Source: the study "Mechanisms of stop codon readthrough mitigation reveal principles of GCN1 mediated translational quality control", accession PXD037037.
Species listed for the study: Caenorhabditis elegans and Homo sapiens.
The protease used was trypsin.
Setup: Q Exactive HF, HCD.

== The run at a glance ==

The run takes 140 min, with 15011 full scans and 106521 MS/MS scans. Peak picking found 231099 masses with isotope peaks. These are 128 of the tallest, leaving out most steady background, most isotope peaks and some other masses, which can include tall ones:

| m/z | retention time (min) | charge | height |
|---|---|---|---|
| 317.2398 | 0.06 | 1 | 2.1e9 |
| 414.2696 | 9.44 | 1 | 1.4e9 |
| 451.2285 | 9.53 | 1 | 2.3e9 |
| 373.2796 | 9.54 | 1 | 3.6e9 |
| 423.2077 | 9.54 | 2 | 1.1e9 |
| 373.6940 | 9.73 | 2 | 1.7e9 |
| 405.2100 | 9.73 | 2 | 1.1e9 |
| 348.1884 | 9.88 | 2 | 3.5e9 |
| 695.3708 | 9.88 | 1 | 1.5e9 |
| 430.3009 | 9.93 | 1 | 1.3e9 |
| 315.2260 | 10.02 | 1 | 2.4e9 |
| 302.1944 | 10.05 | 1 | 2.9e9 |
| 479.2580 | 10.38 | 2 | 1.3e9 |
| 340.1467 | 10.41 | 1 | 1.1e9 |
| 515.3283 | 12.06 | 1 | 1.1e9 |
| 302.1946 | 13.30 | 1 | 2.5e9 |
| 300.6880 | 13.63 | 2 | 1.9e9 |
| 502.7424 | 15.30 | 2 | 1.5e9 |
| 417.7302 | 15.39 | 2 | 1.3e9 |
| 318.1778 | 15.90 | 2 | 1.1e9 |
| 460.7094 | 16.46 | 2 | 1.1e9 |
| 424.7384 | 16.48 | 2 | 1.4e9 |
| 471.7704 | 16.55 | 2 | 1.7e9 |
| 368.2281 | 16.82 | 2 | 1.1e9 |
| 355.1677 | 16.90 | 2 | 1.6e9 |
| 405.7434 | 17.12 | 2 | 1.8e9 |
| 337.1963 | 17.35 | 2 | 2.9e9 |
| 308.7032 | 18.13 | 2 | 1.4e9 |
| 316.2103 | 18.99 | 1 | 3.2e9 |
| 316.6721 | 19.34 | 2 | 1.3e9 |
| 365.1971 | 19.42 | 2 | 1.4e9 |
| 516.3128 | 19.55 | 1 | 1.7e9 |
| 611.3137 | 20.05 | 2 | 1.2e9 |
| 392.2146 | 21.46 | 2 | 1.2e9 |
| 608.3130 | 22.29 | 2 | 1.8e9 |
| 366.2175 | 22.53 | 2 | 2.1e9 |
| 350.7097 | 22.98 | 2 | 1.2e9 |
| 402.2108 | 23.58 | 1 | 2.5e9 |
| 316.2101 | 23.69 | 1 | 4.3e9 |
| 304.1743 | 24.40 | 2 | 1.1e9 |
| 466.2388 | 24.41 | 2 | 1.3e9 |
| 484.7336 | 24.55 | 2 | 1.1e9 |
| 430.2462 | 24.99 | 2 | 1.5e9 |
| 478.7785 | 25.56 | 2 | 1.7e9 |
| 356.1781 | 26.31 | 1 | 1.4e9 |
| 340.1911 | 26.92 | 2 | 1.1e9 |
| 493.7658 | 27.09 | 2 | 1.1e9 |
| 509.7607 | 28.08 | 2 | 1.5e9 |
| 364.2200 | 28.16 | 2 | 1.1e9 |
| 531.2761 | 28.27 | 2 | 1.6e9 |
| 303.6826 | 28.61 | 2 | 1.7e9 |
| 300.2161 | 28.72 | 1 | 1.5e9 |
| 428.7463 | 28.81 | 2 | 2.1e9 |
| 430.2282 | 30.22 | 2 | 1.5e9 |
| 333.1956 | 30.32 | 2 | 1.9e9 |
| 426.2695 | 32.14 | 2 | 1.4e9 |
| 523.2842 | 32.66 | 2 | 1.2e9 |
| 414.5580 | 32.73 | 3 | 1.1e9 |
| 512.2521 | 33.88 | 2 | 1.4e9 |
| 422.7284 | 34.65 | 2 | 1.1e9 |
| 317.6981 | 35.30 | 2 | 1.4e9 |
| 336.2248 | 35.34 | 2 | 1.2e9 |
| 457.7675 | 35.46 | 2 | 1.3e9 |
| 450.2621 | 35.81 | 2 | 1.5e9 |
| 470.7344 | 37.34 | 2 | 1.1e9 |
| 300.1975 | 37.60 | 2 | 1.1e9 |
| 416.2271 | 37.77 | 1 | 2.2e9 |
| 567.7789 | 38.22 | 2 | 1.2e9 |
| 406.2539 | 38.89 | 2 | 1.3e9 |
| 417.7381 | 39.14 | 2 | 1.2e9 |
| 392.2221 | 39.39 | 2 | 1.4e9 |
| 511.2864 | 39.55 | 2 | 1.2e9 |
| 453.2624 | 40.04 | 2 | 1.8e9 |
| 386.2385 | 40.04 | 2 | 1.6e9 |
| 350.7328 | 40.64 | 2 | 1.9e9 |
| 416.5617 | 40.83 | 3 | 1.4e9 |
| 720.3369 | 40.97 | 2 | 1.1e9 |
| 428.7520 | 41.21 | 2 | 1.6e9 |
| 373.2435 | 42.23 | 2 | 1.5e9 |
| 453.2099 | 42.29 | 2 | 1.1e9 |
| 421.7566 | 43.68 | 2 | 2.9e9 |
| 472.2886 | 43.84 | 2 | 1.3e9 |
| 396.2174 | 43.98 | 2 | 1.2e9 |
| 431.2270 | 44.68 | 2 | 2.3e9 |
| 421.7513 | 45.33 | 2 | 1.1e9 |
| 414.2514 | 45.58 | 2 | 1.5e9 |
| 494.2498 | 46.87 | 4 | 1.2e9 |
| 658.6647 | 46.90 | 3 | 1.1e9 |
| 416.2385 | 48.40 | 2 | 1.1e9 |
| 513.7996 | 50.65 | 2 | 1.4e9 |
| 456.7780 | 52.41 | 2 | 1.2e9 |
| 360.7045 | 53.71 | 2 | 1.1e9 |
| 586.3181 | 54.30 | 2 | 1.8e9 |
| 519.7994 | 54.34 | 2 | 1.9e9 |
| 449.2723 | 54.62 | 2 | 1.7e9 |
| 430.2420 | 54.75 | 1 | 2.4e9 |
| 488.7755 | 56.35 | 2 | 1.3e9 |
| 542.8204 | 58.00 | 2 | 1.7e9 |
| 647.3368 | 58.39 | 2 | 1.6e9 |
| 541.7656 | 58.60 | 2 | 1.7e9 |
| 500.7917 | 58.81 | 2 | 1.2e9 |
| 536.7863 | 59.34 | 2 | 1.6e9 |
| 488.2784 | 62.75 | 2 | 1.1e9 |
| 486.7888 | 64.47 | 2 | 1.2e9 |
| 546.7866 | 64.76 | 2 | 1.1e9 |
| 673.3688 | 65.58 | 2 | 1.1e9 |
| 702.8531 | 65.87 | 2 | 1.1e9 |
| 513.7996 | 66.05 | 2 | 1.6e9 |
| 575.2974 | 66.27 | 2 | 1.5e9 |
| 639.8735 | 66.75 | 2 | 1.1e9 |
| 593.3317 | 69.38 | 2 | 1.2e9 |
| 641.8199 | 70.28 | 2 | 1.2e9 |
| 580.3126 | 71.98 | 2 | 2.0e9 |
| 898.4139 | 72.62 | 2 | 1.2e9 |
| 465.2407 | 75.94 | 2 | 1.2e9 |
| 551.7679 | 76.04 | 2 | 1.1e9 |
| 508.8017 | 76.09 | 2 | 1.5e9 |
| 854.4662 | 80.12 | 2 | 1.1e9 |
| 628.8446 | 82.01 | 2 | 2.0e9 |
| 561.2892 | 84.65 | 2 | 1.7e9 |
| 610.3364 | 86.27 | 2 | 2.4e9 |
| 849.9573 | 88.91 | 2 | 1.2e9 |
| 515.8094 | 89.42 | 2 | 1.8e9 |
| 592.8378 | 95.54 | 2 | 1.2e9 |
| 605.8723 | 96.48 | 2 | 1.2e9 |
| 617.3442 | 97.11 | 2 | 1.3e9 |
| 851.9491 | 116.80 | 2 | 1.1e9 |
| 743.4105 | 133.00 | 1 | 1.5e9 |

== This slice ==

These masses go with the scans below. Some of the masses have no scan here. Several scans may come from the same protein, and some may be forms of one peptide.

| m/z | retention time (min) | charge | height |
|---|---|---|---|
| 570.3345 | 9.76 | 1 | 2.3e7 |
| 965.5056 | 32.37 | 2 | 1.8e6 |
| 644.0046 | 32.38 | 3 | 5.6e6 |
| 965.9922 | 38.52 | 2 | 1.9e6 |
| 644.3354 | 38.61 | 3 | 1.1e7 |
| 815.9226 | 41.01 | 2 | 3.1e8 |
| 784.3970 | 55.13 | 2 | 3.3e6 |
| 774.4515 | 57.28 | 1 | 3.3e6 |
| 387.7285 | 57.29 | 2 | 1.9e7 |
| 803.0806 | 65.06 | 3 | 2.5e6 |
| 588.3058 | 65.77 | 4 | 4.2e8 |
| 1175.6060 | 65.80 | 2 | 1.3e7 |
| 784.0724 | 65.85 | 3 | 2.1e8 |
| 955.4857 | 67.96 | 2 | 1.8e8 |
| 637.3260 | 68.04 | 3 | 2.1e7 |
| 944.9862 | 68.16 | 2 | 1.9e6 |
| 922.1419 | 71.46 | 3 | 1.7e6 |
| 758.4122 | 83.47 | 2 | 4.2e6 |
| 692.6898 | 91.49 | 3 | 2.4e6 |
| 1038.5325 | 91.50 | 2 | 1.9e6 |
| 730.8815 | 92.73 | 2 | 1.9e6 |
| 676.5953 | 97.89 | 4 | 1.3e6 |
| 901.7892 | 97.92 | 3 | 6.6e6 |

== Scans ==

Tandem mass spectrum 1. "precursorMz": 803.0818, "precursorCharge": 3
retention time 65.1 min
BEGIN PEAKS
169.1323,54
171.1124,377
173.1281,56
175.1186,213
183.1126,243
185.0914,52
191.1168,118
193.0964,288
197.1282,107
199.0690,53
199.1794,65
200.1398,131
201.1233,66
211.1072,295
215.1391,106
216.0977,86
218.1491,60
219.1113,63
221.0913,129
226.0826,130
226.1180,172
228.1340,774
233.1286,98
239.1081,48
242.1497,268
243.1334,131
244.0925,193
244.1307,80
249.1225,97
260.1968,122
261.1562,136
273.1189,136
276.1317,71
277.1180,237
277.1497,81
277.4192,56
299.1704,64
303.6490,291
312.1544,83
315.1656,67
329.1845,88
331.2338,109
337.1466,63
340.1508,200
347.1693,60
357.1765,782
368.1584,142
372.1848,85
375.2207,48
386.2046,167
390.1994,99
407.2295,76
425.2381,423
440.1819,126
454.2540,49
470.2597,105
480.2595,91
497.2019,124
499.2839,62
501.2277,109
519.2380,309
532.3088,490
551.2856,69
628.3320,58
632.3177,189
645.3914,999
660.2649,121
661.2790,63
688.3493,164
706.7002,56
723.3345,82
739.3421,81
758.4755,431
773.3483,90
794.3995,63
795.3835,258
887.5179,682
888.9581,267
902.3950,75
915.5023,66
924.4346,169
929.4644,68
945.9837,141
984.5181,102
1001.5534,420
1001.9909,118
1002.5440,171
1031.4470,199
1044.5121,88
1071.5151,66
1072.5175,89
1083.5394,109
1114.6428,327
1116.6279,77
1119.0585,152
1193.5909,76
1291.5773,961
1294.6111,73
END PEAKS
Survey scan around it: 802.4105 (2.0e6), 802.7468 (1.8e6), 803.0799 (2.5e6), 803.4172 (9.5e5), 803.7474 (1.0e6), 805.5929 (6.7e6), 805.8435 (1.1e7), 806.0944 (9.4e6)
Possible peptides:
1. AVAFQNPQTH[Carbamidomethyl]VIENLHAAAYR [speculative, 35%]
Source protein: Cytochrome b-c1 complex subunit 2, mitochondrial (UQCRC2, P22695, Homo sapiens), if the peptide is right
Matched peaks: 171.11 = b2, 175.12 = y1, 242.15 = b3, 480.26 = y4, 551.29 = y5, 688.35 = y6, 795.38 = b14-NH3²⁺, 888.96 = y15²⁺, 945.98 = y16²⁺, 1044.51 = y9, 1083.54 = y18²⁺, 1119.06 = y19²⁺

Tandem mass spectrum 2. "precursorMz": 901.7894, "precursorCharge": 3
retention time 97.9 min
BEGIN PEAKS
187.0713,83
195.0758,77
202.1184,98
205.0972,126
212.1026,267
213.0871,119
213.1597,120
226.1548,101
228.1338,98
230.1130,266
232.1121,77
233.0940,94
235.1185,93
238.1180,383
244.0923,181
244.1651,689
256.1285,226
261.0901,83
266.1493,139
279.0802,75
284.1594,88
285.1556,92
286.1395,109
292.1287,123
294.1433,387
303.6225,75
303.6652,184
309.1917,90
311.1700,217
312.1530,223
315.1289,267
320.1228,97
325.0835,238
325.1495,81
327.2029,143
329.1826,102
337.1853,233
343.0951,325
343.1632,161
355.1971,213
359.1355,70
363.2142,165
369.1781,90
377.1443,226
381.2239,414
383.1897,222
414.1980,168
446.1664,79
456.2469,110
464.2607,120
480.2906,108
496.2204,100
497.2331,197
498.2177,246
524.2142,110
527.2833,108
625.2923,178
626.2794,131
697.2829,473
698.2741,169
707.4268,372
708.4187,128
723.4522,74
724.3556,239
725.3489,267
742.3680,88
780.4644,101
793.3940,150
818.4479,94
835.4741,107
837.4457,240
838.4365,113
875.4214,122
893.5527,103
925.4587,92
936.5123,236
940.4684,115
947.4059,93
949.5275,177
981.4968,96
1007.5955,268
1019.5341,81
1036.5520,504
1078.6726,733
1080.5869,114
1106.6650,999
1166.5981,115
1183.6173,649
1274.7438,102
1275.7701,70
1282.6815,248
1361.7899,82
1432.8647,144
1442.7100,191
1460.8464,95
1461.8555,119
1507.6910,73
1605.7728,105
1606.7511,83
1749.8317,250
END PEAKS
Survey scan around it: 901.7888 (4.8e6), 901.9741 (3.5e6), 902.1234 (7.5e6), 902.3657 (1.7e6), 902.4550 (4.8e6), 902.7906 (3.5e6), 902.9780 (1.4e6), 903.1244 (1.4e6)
Possible peptides:
1. QTVADQVLVGSYC[Carbamidomethyl]VFSNQGGLVHPK [firm, 99%]
Source protein: Eukaryotic translation initiation factor 6 (EIF6, P56537, Homo sapiens)
Matched peaks: 187.07 = int AD, 202.12 = a2, 212.10 = b2-H2O, 213.09 = b2-NH3, 213.16 = int VL, 226.15 = y2-H2O, 228.13 = int QV, 230.11 = b2, 235.12 = int HP, 244.09 = int DQ, 244.17 = y2, 286.14 = int VAD, 311.17 = b3-H2O, 312.15 = b3-NH3, 315.13 = int ADQ, 327.20 = int GGLV, 329.18 = b3, 343.16 = int DQV, 363.21 = y3-H2O, 381.22 = y3, 383.19 = b4-NH3, 414.20 = int VADQ, 456.25 = int DQVL, 480.29 = y4, 497.23 = b5-H2O, 498.22 = b5-NH3, 625.29 = b6-H2O, 626.28 = b6-NH3, 707.43 = y7, 724.36 = b7-H2O, 725.35 = b7-NH3, 742.37 = b7, 818.45 = y8-NH3, 835.47 = y8, 837.45 = b8-H2O, 838.44 = b8-NH3, 875.42 = y16²⁺, 936.51 = b9-H2O, 949.53 = y9, 981.50 = y18²⁺, 1019.53 = y10-NH3, 1036.55 = y10, 1166.60 = y11-NH3, 1183.62 = y11, 1282.68 = y12, 1442.71 = y13, 1605.77 = y14, 1749.83 = y16

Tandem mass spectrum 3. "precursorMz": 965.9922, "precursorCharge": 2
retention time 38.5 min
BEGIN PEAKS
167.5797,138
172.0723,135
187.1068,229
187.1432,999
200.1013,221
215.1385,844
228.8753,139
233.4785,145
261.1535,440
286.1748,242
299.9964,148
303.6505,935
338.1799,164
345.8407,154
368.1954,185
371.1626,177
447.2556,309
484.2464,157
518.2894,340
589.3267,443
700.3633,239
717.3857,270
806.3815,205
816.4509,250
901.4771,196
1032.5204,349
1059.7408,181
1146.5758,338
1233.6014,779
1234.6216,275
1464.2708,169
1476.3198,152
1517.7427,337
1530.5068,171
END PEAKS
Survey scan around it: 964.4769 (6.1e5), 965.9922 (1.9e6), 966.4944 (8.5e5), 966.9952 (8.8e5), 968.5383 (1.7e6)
Possible peptides:
1. TIAQGNLSNTDVQAAK[Carboxymethyl]NK [fair, 75%]
Source protein: Cytochrome b-c1 complex subunit 2, mitochondrial (UQCRC2, P22695, Homo sapiens), if the peptide is right
Matched peaks: 172.07 = int GN, 187.14 = a2, 200.10 = int AQ, 215.14 = b2, 261.15 = y2, 286.17 = b3, 371.16 = int AQGN, 447.26 = y3, 518.29 = y4, 589.33 = y5, 700.36 = y6-NH3, 717.39 = y6, 816.45 = y7, 1032.52 = y9, 1146.58 = y10, 1233.60 = y11, 1517.74 = y14

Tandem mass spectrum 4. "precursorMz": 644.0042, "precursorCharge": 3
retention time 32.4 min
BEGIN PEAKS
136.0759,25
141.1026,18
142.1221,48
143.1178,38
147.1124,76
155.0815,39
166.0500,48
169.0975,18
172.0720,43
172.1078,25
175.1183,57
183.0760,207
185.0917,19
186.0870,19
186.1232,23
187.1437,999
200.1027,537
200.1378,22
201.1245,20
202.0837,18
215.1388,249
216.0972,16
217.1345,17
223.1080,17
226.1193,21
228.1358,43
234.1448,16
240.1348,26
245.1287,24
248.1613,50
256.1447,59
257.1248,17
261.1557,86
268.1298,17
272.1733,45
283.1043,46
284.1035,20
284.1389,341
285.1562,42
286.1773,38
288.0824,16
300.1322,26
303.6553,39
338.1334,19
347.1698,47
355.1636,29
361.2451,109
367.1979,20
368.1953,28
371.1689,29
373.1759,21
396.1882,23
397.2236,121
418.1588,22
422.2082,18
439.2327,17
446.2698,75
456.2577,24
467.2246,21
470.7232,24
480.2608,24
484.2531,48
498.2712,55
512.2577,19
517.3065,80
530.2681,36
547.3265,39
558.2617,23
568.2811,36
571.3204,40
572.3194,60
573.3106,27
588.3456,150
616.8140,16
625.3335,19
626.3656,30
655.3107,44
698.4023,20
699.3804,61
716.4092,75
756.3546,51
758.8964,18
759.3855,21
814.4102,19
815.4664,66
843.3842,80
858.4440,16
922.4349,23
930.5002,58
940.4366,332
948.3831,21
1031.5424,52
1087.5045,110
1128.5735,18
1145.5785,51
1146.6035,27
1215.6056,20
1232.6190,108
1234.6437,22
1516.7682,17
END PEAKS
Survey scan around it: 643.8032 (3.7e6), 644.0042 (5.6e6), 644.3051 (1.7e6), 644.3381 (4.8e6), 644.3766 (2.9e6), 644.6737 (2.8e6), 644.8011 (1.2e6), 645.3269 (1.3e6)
Possible peptides:
1. TIAQGNLSNTDVQAAK[Carbamidomethyl]NK [good, 90%]
Source protein: Cytochrome b-c1 complex subunit 2, mitochondrial (UQCRC2, P22695, Homo sapiens)
Matched peaks: 147.11 = y1, 187.14 = a2, 215.14 = b2, 257.12 = int AQG, 261.16 = y2, 285.16 = int GNL, 286.18 = b3, 300.13 = int QGN, 371.17 = int AQGN, 418.16 = int SNTD, 446.27 = y3, 456.26 = int QAAK[Carbamidomethyl], 517.31 = y4, 568.28 = b6-NH3, 571.32 = y5-NH3, 588.35 = y5, 616.81 = y11²⁺, 699.38 = y6-NH3, 716.41 = y6, 758.90 = y14²⁺, 814.41 = y15-NH3²⁺, 815.47 = y7, 858.44 = y16²⁺, 930.50 = y8, 1031.54 = y9, 1128.57 = y10-NH3, 1145.58 = y10, 1215.61 = y11-NH3, 1232.62 = y11, 1516.77 = y14

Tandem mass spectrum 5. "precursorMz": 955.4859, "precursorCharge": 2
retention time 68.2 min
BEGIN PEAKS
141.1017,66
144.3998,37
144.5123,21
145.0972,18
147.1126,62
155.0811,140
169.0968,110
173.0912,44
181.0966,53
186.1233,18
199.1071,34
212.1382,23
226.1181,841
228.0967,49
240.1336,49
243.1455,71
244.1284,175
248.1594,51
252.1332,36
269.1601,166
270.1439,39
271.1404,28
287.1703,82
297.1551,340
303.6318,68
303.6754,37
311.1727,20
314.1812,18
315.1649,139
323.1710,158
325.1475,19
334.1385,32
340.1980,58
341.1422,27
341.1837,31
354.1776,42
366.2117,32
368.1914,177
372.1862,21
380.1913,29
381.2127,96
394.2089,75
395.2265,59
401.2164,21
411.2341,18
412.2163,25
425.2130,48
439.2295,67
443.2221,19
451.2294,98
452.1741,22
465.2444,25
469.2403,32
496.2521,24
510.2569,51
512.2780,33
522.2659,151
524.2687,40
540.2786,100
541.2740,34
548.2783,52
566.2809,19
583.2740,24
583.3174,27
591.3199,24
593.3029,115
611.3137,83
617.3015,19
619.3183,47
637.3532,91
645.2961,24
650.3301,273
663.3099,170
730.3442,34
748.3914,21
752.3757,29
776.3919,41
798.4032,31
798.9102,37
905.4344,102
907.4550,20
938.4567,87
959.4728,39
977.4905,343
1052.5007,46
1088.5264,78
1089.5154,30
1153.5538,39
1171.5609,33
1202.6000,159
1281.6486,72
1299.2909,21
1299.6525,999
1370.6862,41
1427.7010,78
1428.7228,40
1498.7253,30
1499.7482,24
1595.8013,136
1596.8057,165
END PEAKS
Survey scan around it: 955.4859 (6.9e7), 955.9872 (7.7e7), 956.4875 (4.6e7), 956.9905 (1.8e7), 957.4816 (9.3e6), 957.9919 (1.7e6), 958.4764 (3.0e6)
Possible peptides:
1. ATAAPAGAPPQPQDLEFTK [firm, 99%]
Source protein: Cytochrome b-c1 complex subunit 2, mitochondrial (UQCRC2, P22695, Homo sapiens)
Matched peaks: 141.10 = int AP-CO, 145.10 = a2, 147.11 = y1, 155.08 = b2-H2O, 169.10 = int AP, 173.09 = b2, 226.12 = b3-H2O, 240.13 = int AAP, 244.13 = b3, 248.16 = y2, 287.17 = a4, 297.16 = b4-H2O, 311.17 = int AAPA, 315.16 = b4, 323.17 = int PPQ, 341.14 = int PQD, 354.18 = int QPQ, 394.21 = b5-H2O, 395.23 = y3, 412.22 = b5, 451.23 = int PQPQ, 465.24 = b6-H2O, 512.28 = a7, 522.27 = b7-H2O, 524.27 = y4, 540.28 = b7, 548.28 = int PPQPQ, 583.27 = int PQDLE, 583.32 = a8, 593.30 = b8-H2O, 611.31 = b8, 637.35 = y5, 650.33 = y11²⁺, 663.31 = int PPQPQD, 752.38 = y6, 798.40 = y15²⁺, 798.91 = y15²⁺ isotope, 959.47 = y8-H2O, 977.49 = y8, 1088.53 = y9-NH3, 1202.60 = y10, 1281.65 = y11-H2O, 1299.65 = y11, 1370.69 = y12, 1427.70 = y13, 1595.80 = y15, 1596.81 = y15 isotope

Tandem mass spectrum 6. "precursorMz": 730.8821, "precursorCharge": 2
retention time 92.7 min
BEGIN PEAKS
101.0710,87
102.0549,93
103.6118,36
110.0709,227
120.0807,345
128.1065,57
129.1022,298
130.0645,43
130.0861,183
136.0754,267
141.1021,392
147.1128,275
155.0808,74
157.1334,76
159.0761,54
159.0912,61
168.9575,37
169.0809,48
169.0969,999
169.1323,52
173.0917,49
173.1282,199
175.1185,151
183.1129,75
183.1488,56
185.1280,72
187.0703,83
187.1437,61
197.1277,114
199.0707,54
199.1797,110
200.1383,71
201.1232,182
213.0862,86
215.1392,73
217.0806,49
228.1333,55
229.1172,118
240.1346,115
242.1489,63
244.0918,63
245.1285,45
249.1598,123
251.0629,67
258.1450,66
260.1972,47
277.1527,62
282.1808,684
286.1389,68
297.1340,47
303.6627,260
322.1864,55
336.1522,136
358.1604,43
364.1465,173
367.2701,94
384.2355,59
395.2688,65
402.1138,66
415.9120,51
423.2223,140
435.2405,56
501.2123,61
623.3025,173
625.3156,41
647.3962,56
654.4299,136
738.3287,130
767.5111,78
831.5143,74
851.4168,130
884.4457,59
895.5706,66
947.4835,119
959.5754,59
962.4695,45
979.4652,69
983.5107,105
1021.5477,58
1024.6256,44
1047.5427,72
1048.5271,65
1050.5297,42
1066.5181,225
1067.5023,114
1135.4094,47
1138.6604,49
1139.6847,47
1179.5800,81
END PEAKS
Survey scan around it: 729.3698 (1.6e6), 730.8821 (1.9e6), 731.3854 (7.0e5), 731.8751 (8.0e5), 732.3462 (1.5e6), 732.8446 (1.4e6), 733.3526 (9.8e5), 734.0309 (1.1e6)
Possible peptides:
1. PALLSQIDAEFEK [firm, 99%]
Source protein: Cytoskeleton-associated protein 5 (CKAP5, Q14008, Homo sapiens)
Matched peaks: 101.07 = immonium Q, 102.05 = immonium E, 120.08 = immonium F, 129.10 = y1-H2O, 130.09 = y1-NH3, 141.10 = a2, 147.11 = y1, 169.10 = b2, 258.15 = y2-H2O, 282.18 = b3, 367.27 = a4, 395.27 = b4, 423.22 = y3, 623.30 = y5, 738.33 = y6, 851.42 = y7, 979.47 = y8, 1066.52 = y9, 1179.58 = y10

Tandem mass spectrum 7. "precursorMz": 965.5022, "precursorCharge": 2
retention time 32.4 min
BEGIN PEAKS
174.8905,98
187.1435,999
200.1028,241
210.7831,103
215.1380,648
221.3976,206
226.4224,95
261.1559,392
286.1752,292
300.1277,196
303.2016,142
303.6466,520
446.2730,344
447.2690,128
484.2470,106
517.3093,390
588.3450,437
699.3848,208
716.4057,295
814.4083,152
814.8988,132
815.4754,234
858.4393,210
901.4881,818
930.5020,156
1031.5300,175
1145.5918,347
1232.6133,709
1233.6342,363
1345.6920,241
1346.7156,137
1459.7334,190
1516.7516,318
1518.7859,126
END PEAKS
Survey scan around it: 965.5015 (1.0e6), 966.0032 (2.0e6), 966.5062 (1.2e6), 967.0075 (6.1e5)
The same neutral mass as scan 4, in a different charge state and at about the same time. The peaks in common include scan 4's y6, y7, y8, y9, y10, y11, y14 and y16²⁺.
Possible peptides:
1. TIAQGNLSNTDVQAAK[Carbamidomethyl]NK [good, 90%]
Source protein: Cytochrome b-c1 complex subunit 2, mitochondrial (UQCRC2, P22695, Homo sapiens)
Matched peaks: 187.14 = a2, 200.10 = int AQ, 215.14 = b2, 261.16 = y2, 286.18 = b3, 300.13 = int QGN, 446.27 = y3, 517.31 = y4, 588.35 = y5, 699.38 = y6-NH3, 716.41 = y6, 814.41 = y15-NH3²⁺, 815.48 = y7, 858.44 = y16²⁺, 930.50 = y8, 1031.53 = y9, 1145.59 = y10, 1232.61 = y11, 1345.69 = y12, 1459.73 = y13, 1516.75 = y14

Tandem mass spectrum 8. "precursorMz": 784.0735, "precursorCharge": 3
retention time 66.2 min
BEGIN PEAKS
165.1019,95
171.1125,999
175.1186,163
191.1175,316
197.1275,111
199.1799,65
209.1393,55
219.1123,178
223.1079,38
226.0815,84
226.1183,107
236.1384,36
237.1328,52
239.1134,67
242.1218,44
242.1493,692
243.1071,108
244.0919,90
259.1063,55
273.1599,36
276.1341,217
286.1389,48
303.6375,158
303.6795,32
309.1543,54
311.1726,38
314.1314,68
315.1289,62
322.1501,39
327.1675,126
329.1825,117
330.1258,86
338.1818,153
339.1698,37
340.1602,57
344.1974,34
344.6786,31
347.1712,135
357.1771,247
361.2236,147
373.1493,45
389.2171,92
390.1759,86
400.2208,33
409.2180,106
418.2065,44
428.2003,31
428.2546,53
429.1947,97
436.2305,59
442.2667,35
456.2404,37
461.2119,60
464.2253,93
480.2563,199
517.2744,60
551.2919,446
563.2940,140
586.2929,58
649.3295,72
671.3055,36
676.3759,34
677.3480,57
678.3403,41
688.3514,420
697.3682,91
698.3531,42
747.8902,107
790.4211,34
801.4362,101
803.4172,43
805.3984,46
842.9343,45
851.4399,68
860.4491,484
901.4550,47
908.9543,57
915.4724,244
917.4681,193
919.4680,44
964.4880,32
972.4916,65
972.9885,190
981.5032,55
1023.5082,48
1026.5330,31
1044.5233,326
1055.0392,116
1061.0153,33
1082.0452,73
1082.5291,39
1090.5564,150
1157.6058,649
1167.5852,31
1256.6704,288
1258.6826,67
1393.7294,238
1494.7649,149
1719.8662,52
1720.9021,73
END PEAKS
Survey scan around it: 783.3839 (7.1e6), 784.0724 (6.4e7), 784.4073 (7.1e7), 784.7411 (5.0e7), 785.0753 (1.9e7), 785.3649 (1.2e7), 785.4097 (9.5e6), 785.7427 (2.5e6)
Possible peptides:
1. AVAFQNPQTHVIENLHAAAYR [firm, 99%]
Source protein: Cytochrome b-c1 complex subunit 2, mitochondrial (UQCRC2, P22695, Homo sapiens)
Matched peaks: 171.11 = b2, 175.12 = y1, 191.12 = int AF-CO, 209.14 = int HV-CO, 219.11 = int AF, 226.08 = int EN-H2O, 226.12 = int PQ, 237.13 = int HV, 239.11 = int TH, 242.15 = b3, 243.11 = int QN, 244.09 = int EN, 276.13 = int FQ, 309.15 = int PQT-H2O, 327.17 = int PQT, 338.18 = y2, 340.16 = int QNP, 344.68 = y6²⁺, 347.17 = int AFQ, 357.18 = int IEN, 361.22 = a4, 389.22 = b4, 390.18 = int FQN, 409.22 = y3, 436.23 = int NLHA, 456.24 = int VIEN, 461.21 = int AFQN, 464.23 = int PQTH, 480.26 = y4, 517.27 = b5, 551.29 = y5, 563.29 = int PQTHV, 676.38 = int PQTHVI, 688.35 = y6, 697.37 = y12²⁺, 747.89 = y13²⁺, 801.44 = y7, 851.44 = y15-H2O²⁺, 860.45 = y15²⁺, 908.95 = y16-NH3²⁺, 915.47 = y8, 917.47 = y16²⁺, 972.49 = y17-H2O²⁺, 972.99 = y17-NH3²⁺, 981.50 = y17²⁺, 1044.52 = y9, 1055.04 = y18²⁺, 1082.05 = y19-NH3²⁺, 1090.56 = y19²⁺, 1157.61 = y10, 1256.67 = y11, 1393.73 = y12, 1494.76 = y13

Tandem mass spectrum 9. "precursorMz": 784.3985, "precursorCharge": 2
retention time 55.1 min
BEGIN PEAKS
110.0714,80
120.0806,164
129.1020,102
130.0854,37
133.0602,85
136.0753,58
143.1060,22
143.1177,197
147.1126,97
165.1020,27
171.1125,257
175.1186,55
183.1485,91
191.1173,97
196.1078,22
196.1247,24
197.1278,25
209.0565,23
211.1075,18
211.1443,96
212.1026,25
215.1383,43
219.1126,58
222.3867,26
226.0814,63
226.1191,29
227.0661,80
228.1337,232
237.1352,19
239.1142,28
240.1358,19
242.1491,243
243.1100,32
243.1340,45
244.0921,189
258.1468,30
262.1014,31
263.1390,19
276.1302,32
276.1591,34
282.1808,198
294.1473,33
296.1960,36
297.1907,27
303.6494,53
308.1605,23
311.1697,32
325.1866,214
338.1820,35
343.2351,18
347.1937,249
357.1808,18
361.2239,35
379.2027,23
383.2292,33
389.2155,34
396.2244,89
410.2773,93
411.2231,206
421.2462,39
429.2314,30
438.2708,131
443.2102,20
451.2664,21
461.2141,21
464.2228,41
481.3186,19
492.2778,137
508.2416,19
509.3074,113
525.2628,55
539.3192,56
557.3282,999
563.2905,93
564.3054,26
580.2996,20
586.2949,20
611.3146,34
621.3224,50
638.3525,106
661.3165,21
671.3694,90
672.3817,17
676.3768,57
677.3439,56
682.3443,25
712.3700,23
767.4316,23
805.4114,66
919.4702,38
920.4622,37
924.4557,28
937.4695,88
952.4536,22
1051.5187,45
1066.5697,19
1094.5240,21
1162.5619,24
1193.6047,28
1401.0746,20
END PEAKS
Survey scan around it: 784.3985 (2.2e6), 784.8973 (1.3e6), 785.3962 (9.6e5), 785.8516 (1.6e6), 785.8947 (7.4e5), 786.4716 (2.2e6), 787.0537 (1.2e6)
Relative to scan 8, the neutral mass is about 782.42 Da lighter. Shared peaks include that scan's b2, b3 and b4. Shifted by that mass: that scan's y8 to 133.06 (y1 here), y9 to 262.10 (y2 here), y12 to 611.31 (y5 here).
Possible peptides:
1. AVAFQNPQTHVIEN [firm, 99%]
Source protein: Cytochrome b-c1 complex subunit 2, mitochondrial (UQCRC2, P22695, Homo sapiens)
Matched peaks: 110.07 = immonium H, 120.08 = immonium F, 133.06 = y1, 143.12 = a2, 171.11 = b2, 242.15 = b3, 244.09 = y2-H2O, 262.10 = y2, 338.18 = int THV, 357.18 = y3-H2O, 361.22 = a4, 389.22 = b4, 451.27 = int THVI, 461.21 = int AFQN, 464.22 = int PQTH, 563.29 = int PQTHV, 611.31 = y5, 676.38 = int PQTHVI, 712.37 = y6, 919.47 = y8-H2O, 920.46 = y8-NH3, 937.47 = y8, 1051.52 = y9, 1094.52 = b10, 1162.56 = y10-NH3, 1193.60 = b11

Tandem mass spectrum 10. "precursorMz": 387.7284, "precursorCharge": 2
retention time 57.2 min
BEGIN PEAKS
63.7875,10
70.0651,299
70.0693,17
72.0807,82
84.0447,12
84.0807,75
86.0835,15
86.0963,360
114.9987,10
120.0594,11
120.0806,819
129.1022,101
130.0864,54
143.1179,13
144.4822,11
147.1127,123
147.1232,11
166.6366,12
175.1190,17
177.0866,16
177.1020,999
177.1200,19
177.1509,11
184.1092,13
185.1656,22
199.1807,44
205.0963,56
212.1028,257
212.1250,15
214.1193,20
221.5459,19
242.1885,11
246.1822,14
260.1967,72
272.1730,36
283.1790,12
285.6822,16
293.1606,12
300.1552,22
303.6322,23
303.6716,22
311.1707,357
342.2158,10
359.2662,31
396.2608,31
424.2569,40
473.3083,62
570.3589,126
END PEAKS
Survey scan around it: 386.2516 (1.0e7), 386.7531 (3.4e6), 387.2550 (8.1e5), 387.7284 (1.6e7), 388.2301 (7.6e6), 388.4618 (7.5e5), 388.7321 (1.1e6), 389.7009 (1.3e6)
Possible peptides:
1. GFPNVLK [good, 95%]
Source protein: Mpv17-like protein 2 (MPV17L2, Q567V2, Homo sapiens)
Matched peaks: 70.07 = immonium P, 72.08 = immonium V, 84.08 = immonium K-NH3, 86.10 = immonium L/I, 120.08 = immonium F, 129.10 = y1-H2O, 130.09 = y1-NH3, 147.11 = y1, 177.10 = a2, 184.11 = int PN-CO, 205.10 = b2, 212.10 = int PN, 214.12 = int NV, 242.19 = y2-H2O, 260.20 = y2, 285.68 = y5²⁺, 311.17 = int PNV, 359.27 = y3, 424.26 = int PNVL, 473.31 = y4, 570.36 = y5

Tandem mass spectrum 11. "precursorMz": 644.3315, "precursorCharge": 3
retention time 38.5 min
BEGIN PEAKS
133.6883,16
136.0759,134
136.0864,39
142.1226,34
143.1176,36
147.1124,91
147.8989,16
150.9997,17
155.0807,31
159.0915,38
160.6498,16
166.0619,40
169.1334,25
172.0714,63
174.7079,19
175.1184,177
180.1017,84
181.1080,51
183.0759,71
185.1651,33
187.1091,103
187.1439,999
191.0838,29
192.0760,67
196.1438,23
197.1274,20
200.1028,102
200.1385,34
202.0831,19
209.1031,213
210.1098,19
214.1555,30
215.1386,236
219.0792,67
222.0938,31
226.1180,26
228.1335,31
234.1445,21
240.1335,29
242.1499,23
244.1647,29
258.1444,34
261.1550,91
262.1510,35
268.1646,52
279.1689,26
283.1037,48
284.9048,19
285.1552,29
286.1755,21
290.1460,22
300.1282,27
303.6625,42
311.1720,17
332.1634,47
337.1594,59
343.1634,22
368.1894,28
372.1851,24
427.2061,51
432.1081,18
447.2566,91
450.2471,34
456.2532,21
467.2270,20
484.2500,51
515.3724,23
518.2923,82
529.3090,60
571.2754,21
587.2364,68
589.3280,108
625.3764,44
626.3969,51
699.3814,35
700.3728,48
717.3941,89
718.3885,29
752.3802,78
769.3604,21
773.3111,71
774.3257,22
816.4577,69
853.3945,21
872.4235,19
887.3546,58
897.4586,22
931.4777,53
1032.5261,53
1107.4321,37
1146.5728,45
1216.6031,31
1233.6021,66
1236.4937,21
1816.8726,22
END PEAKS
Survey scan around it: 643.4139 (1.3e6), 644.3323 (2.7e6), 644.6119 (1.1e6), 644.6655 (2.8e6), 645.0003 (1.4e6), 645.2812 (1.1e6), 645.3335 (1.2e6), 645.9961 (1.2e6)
Compared with scan 4, this peptide measures about 0.98 Da heavier. Recurring here: that scan's b2, b3, y1 and y2. Moved by the same mass: that scan's y3 to 447.26, y4 to 518.29, y5 to 589.33, y6 to 717.39, y7 to 816.46.
Possible peptides:
1. TIAQGNLSNTDVQAAK[Carboxymethyl]NK [fair, 75%]
Source protein: Cytochrome b-c1 complex subunit 2, mitochondrial (UQCRC2, P22695, Homo sapiens), if the peptide is right
Matched peaks: 147.11 = y1, 172.07 = int GN, 187.14 = a2, 197.13 = b2-H2O, 200.10 = int AQ, 200.14 = int NL-CO, 202.08 = int SN, 215.14 = b2, 228.13 = int NL, 258.14 = int AK[Carboxymethyl], 261.16 = y2, 268.16 = b3-H2O, 285.16 = int GNL, 286.18 = b3, 300.13 = int QGN, 343.16 = int DVQ, 372.19 = int AK[Carboxymethyl]N, 447.26 = y3, 518.29 = y4, 589.33 = y5, 717.39 = y6, 816.46 = y7, 931.48 = y8, 1032.53 = y9, 1146.57 = y10, 1233.60 = y11

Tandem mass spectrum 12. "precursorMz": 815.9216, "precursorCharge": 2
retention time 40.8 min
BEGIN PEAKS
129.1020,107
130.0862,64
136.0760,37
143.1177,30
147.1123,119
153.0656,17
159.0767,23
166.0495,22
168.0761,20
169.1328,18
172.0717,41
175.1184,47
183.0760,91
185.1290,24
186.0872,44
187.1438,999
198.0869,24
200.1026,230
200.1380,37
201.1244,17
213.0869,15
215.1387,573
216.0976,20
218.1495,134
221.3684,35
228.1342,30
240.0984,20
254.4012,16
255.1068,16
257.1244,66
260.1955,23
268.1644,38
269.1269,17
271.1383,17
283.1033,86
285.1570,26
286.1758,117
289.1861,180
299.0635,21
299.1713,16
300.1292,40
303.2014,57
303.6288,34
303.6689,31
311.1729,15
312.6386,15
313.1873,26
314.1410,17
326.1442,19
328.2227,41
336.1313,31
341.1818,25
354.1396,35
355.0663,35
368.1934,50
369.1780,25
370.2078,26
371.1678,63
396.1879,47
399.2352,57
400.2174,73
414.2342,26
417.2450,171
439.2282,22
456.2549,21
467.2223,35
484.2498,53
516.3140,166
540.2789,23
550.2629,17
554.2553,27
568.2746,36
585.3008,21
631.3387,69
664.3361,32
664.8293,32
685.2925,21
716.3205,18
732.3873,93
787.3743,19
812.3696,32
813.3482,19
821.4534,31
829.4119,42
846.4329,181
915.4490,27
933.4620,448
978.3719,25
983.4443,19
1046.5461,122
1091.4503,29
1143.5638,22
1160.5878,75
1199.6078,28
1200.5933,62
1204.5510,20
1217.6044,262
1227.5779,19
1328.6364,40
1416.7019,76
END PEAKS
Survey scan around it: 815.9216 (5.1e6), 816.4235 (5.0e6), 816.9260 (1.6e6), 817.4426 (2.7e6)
Against scan 7, the neutral mass is about 299.16 Da lighter. Shared peaks include that scan's b2 and b3. Moved by the same mass: scan 7's y3 to 147.11 (y1 here), y4 to 218.15 (y2 here), y5 to 289.19 (y3 here), y6 to 417.25 (y4 here), y7 to 516.31 (y5 here).
Possible peptides:
1. TIAQGNLSNTDVQAAK [firm, 99%]
Source protein: Cytochrome b-c1 complex subunit 2, mitochondrial (UQCRC2, P22695, Homo sapiens)
Matched peaks: 129.10 = y1-H2O, 130.09 = y1-NH3, 147.11 = y1, 172.07 = int GN, 185.13 = int IA, 186.09 = int QG, 187.14 = a2, 198.09 = int NT-H2O, 200.10 = int AQ, 200.14 = y2-H2O, 201.12 = y2-NH3, 215.14 = b2, 216.10 = int NT, 218.15 = y2, 228.13 = int NL, 257.12 = int AQG, 268.16 = b3-H2O, 271.14 = int QAA, 285.16 = int GNL, 286.18 = b3, 289.19 = y3, 299.17 = int VQA, 300.13 = int QGN, 313.19 = int IAQ, 370.21 = int IAQG, 371.17 = int AQGN, 399.24 = y4-H2O, 400.22 = y4-NH3, 414.23 = b4, 417.25 = y4, 516.31 = y5, 568.27 = b6-NH3, 585.30 = b6, 631.34 = y6, 664.34 = y13-H2O²⁺, 664.83 = y13-NH3²⁺, 732.39 = y7, 846.43 = y8, 915.45 = y9-H2O, 933.46 = y9, 1046.55 = y10, 1143.56 = y11-NH3, 1160.59 = y11, 1199.61 = y12-H2O, 1200.59 = y12-NH3, 1217.60 = y12, 1328.64 = y13-NH3, 1416.70 = y14

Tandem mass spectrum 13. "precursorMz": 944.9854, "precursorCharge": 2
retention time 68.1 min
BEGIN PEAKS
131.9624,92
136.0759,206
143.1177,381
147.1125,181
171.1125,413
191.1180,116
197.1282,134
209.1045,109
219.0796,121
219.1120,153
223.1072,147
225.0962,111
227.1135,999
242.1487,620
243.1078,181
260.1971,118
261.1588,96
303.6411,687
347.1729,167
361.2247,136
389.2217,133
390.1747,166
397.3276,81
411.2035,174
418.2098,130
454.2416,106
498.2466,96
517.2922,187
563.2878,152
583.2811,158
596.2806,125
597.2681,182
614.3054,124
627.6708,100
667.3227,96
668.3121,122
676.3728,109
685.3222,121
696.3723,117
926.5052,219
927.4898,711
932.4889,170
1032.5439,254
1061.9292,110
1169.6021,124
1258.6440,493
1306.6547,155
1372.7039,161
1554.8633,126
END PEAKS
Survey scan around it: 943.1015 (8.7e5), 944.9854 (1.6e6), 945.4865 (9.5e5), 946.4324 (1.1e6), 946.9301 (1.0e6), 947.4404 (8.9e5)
Compared with scan 9, this peptide measures about 321.17 Da heavier. The peaks in common include scan 9's b2, b3 and b4. Shifted by that mass: that scan's y1 to 454.24 (y4 here), y2 to 583.28 (y5 here), y5 to 932.49 (y8 here), y8 to 1258.64 (y11 here), y9 to 1372.70 (y12 here).
Possible peptides:
1. AVAFQNPQTHVIENLHA [firm, 99%]
Source protein: Cytochrome b-c1 complex subunit 2, mitochondrial (UQCRC2, P22695, Homo sapiens)
Matched peaks: 143.12 = a2, 171.11 = b2, 209.10 = y2-H2O, 227.11 = y2, 242.15 = b3, 347.17 = int AFQ, 361.22 = a4, 389.22 = b4, 390.17 = int FQN, 454.24 = y4, 583.28 = y5, 614.31 = b6-NH3, 676.37 = int PQTHVI, 696.37 = y6, 932.49 = y8, 1258.64 = y11, 1372.70 = y12

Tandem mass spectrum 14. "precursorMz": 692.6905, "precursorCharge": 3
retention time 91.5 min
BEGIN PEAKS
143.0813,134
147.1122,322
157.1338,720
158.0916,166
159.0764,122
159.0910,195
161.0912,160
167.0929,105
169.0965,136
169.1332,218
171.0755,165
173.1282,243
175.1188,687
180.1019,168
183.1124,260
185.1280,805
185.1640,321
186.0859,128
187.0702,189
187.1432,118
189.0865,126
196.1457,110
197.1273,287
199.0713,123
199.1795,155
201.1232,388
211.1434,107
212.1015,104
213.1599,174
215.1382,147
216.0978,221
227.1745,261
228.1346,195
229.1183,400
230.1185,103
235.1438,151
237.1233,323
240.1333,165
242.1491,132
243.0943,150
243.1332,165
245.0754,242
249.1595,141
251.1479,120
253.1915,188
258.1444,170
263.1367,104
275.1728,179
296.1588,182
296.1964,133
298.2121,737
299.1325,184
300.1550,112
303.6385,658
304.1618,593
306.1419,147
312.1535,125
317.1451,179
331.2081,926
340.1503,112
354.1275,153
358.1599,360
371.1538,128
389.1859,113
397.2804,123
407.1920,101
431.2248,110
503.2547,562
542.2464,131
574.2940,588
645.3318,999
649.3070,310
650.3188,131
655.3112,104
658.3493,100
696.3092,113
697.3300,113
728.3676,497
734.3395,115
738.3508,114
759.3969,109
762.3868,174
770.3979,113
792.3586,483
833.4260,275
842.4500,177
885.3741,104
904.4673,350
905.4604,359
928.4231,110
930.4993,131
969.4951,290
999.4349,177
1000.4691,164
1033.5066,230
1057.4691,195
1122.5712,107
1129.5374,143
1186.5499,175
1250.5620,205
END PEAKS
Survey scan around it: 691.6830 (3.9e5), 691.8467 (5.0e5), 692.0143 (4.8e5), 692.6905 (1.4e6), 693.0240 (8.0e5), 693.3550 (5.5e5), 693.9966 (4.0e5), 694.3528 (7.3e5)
Possible peptides:
1. ALLVTNTLGC[Carbamidomethyl]GALM[Oxidation]AAGDGVR [firm, 99%]
Source protein: Mpv17-like protein 2 (MPV17L2, Q567V2, Homo sapiens)
Matched peaks: 157.13 = a2, 158.09 = y1-NH3, 175.12 = y1, 185.13 = b2, 242.15 = int GAL, 298.21 = b3, 299.13 = int TNT-H2O, 317.15 = int TNT, 331.21 = y3, 389.19 = int GALM[Oxidation], 397.28 = b4, 503.25 = y5, 574.29 = y6, 645.33 = y7, 728.37 = y8-CH4SO, 792.36 = y8, 1033.51 = y11, 1129.54 = y12-CH4SO, 1250.56 = y13

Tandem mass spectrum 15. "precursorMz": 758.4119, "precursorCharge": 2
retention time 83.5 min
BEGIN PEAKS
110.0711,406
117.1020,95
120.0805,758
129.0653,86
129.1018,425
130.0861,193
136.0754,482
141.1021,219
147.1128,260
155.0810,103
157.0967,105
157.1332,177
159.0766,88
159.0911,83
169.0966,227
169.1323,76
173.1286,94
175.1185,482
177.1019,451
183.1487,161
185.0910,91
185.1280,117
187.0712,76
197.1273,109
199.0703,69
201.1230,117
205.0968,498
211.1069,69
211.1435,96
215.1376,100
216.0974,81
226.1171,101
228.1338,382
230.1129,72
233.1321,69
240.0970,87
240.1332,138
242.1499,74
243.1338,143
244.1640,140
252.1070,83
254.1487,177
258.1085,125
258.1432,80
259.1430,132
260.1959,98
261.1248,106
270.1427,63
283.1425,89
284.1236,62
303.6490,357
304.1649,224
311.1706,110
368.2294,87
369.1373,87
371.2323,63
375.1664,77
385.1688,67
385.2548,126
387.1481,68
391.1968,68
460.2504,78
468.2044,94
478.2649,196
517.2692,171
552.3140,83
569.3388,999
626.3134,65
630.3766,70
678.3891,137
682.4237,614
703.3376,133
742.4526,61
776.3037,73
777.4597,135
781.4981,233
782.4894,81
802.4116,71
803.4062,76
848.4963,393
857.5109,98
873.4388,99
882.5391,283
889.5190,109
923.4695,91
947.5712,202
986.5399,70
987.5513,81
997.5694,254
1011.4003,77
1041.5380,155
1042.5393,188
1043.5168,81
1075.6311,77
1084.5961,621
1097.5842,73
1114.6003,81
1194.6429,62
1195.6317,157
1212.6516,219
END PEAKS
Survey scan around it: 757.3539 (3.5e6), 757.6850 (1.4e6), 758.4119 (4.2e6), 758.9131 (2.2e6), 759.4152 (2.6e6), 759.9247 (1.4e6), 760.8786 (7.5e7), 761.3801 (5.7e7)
Possible peptides:
1. GFVQSDTVLPSPIR [firm, 99%]
Source protein: Palmitoyltransferase ZDHHC18 (ZDHHC18, Q9NUE0, Homo sapiens)
Matched peaks: 120.08 = immonium F, 175.12 = y1, 177.10 = a2, 205.10 = b2, 304.16 = b3, 368.23 = y3-NH3, 385.25 = y3, 552.31 = y5-NH3, 569.34 = y5, 682.42 = y6, 781.50 = y7, 882.54 = y8, 997.57 = y9, 1084.60 = y10, 1194.64 = y11-H2O, 1195.63 = y11-NH3, 1212.65 = y11

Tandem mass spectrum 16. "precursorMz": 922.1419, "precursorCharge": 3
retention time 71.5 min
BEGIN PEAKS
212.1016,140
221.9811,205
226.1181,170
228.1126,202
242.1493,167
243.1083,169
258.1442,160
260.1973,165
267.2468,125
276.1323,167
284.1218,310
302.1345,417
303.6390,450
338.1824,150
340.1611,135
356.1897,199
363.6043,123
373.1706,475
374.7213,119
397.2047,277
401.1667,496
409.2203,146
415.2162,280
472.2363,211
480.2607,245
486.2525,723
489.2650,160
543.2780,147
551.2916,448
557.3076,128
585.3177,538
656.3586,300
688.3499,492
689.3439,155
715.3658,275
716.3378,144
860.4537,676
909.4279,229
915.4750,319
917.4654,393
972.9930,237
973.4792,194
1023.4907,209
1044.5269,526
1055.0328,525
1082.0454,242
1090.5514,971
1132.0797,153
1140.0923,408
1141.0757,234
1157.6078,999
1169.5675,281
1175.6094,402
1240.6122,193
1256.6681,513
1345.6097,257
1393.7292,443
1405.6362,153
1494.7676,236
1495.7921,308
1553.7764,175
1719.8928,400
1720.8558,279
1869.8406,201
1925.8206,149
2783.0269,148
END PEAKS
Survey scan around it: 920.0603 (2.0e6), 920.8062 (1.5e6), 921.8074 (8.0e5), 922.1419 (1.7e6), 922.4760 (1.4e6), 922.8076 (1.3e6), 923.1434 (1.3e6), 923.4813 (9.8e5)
Compared with scan 8, the neutral mass is about 414.21 Da heavier. Recurring here: that scan's y10, y11, y12, y13, y15²⁺, y16²⁺, y18²⁺ and y19²⁺. Shifted by that mass: scan 8's b2 to 585.32 (b5 here), b3 to 656.36 (b6 here).
Possible peptides:
1. IDK[Carboxymethyl]AVAFQNPQTHVIENLHAAAYR [fair, 70%]
Source protein: Cytochrome b-c1 complex subunit 2, mitochondrial (UQCRC2, P22695, Homo sapiens), if the peptide is right
Matched peaks: 212.10 = int NP, 226.12 = int PQ, 242.15 = int AVA, 243.11 = int QN, 258.14 = int K[Carboxymethyl]A, 276.13 = int FQ, 302.13 = int DK[Carboxymethyl], 338.18 = y2, 340.16 = int QNP, 373.17 = int DK[Carboxymethyl]A, 397.20 = b3-H2O, 409.22 = y3, 415.22 = b3, 472.24 = int DK[Carboxymethyl]AV, 480.26 = y4, 486.25 = b4, 551.29 = y5, 585.32 = b5, 656.36 = b6, 688.35 = y6, 860.45 = y15²⁺, 915.48 = y8, 917.47 = y16²⁺, 972.99 = y17-NH3²⁺, 973.48 = b17-H2O²⁺, 1044.53 = y9, 1055.03 = y18²⁺, 1082.05 = y19-NH3²⁺, 1090.55 = y19²⁺, 1140.09 = y20²⁺, 1157.61 = y10, 1175.61 = y21²⁺, 1256.67 = y11, 1393.73 = y12, 1494.77 = y13, 1719.89 = y15

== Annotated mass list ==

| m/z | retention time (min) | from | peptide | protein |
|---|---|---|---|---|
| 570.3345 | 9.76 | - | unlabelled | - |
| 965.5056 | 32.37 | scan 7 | TIAQGNLSNTDVQAAK[Carbamidomethyl]NK | UQCRC2 |
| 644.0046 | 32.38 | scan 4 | TIAQGNLSNTDVQAAK[Carbamidomethyl]NK | UQCRC2 |
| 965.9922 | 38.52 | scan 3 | TIAQGNLSNTDVQAAK[Carboxymethyl]NK (uncertain) | UQCRC2, if the peptide is right |
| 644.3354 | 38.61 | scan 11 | TIAQGNLSNTDVQAAK[Carboxymethyl]NK (uncertain) | UQCRC2, if the peptide is right |
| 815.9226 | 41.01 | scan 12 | TIAQGNLSNTDVQAAK | UQCRC2 |
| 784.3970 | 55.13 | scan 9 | AVAFQNPQTHVIEN | UQCRC2 |
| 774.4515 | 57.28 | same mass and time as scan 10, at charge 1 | GFPNVLK | MPV17L2 |
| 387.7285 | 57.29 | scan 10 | GFPNVLK | MPV17L2 |
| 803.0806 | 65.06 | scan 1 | AVAFQNPQTH[Carbamidomethyl]VIENLHAAAYR (only a guess) | UQCRC2, if the peptide is right |
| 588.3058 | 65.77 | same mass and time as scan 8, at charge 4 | AVAFQNPQTHVIENLHAAAYR | UQCRC2 |
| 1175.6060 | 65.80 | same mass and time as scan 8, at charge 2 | AVAFQNPQTHVIENLHAAAYR | UQCRC2 |
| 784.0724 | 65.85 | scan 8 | AVAFQNPQTHVIENLHAAAYR | UQCRC2 |
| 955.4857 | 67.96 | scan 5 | ATAAPAGAPPQPQDLEFTK | UQCRC2 |
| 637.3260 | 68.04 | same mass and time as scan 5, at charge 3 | ATAAPAGAPPQPQDLEFTK | UQCRC2 |
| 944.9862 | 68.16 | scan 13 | AVAFQNPQTHVIENLHA | UQCRC2 |
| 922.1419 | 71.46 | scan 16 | IDK[Carboxymethyl]AVAFQNPQTHVIENLHAAAYR (uncertain) | UQCRC2, if the peptide is right |
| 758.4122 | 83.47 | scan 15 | GFVQSDTVLPSPIR | ZDHHC18 |
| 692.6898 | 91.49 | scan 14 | ALLVTNTLGC[Carbamidomethyl]GALM[Oxidation]AAGDGVR | MPV17L2 |
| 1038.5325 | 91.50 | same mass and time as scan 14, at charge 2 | ALLVTNTLGC[Carbamidomethyl]GALM[Oxidation]AAGDGVR | MPV17L2 |
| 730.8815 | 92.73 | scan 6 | PALLSQIDAEFEK | CKAP5 |
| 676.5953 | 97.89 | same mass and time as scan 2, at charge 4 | QTVADQVLVGSYC[Carbamidomethyl]VFSNQGGLVHPK | EIF6 |
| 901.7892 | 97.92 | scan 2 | QTVADQVLVGSYC[Carbamidomethyl]VFSNQGGLVHPK | EIF6 |

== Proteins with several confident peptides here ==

- Scans 4, 5, 7, 8, 9, 12 and 13: 6 peptides of Cytochrome b-c1 complex subunit 2, mitochondrial (UQCRC2, P22695, Homo sapiens). These scans cover residues 24-42, 163-183 and 360-377 of its 453 residues. Scans 1, 3, 11 and 16 may belong here too.
- Scans 10 and 14: 2 peptides of Mpv17-like protein 2 (MPV17L2, Q567V2, Homo sapiens). These scans cover residues 24-44 and 94-100 of its 206 residues.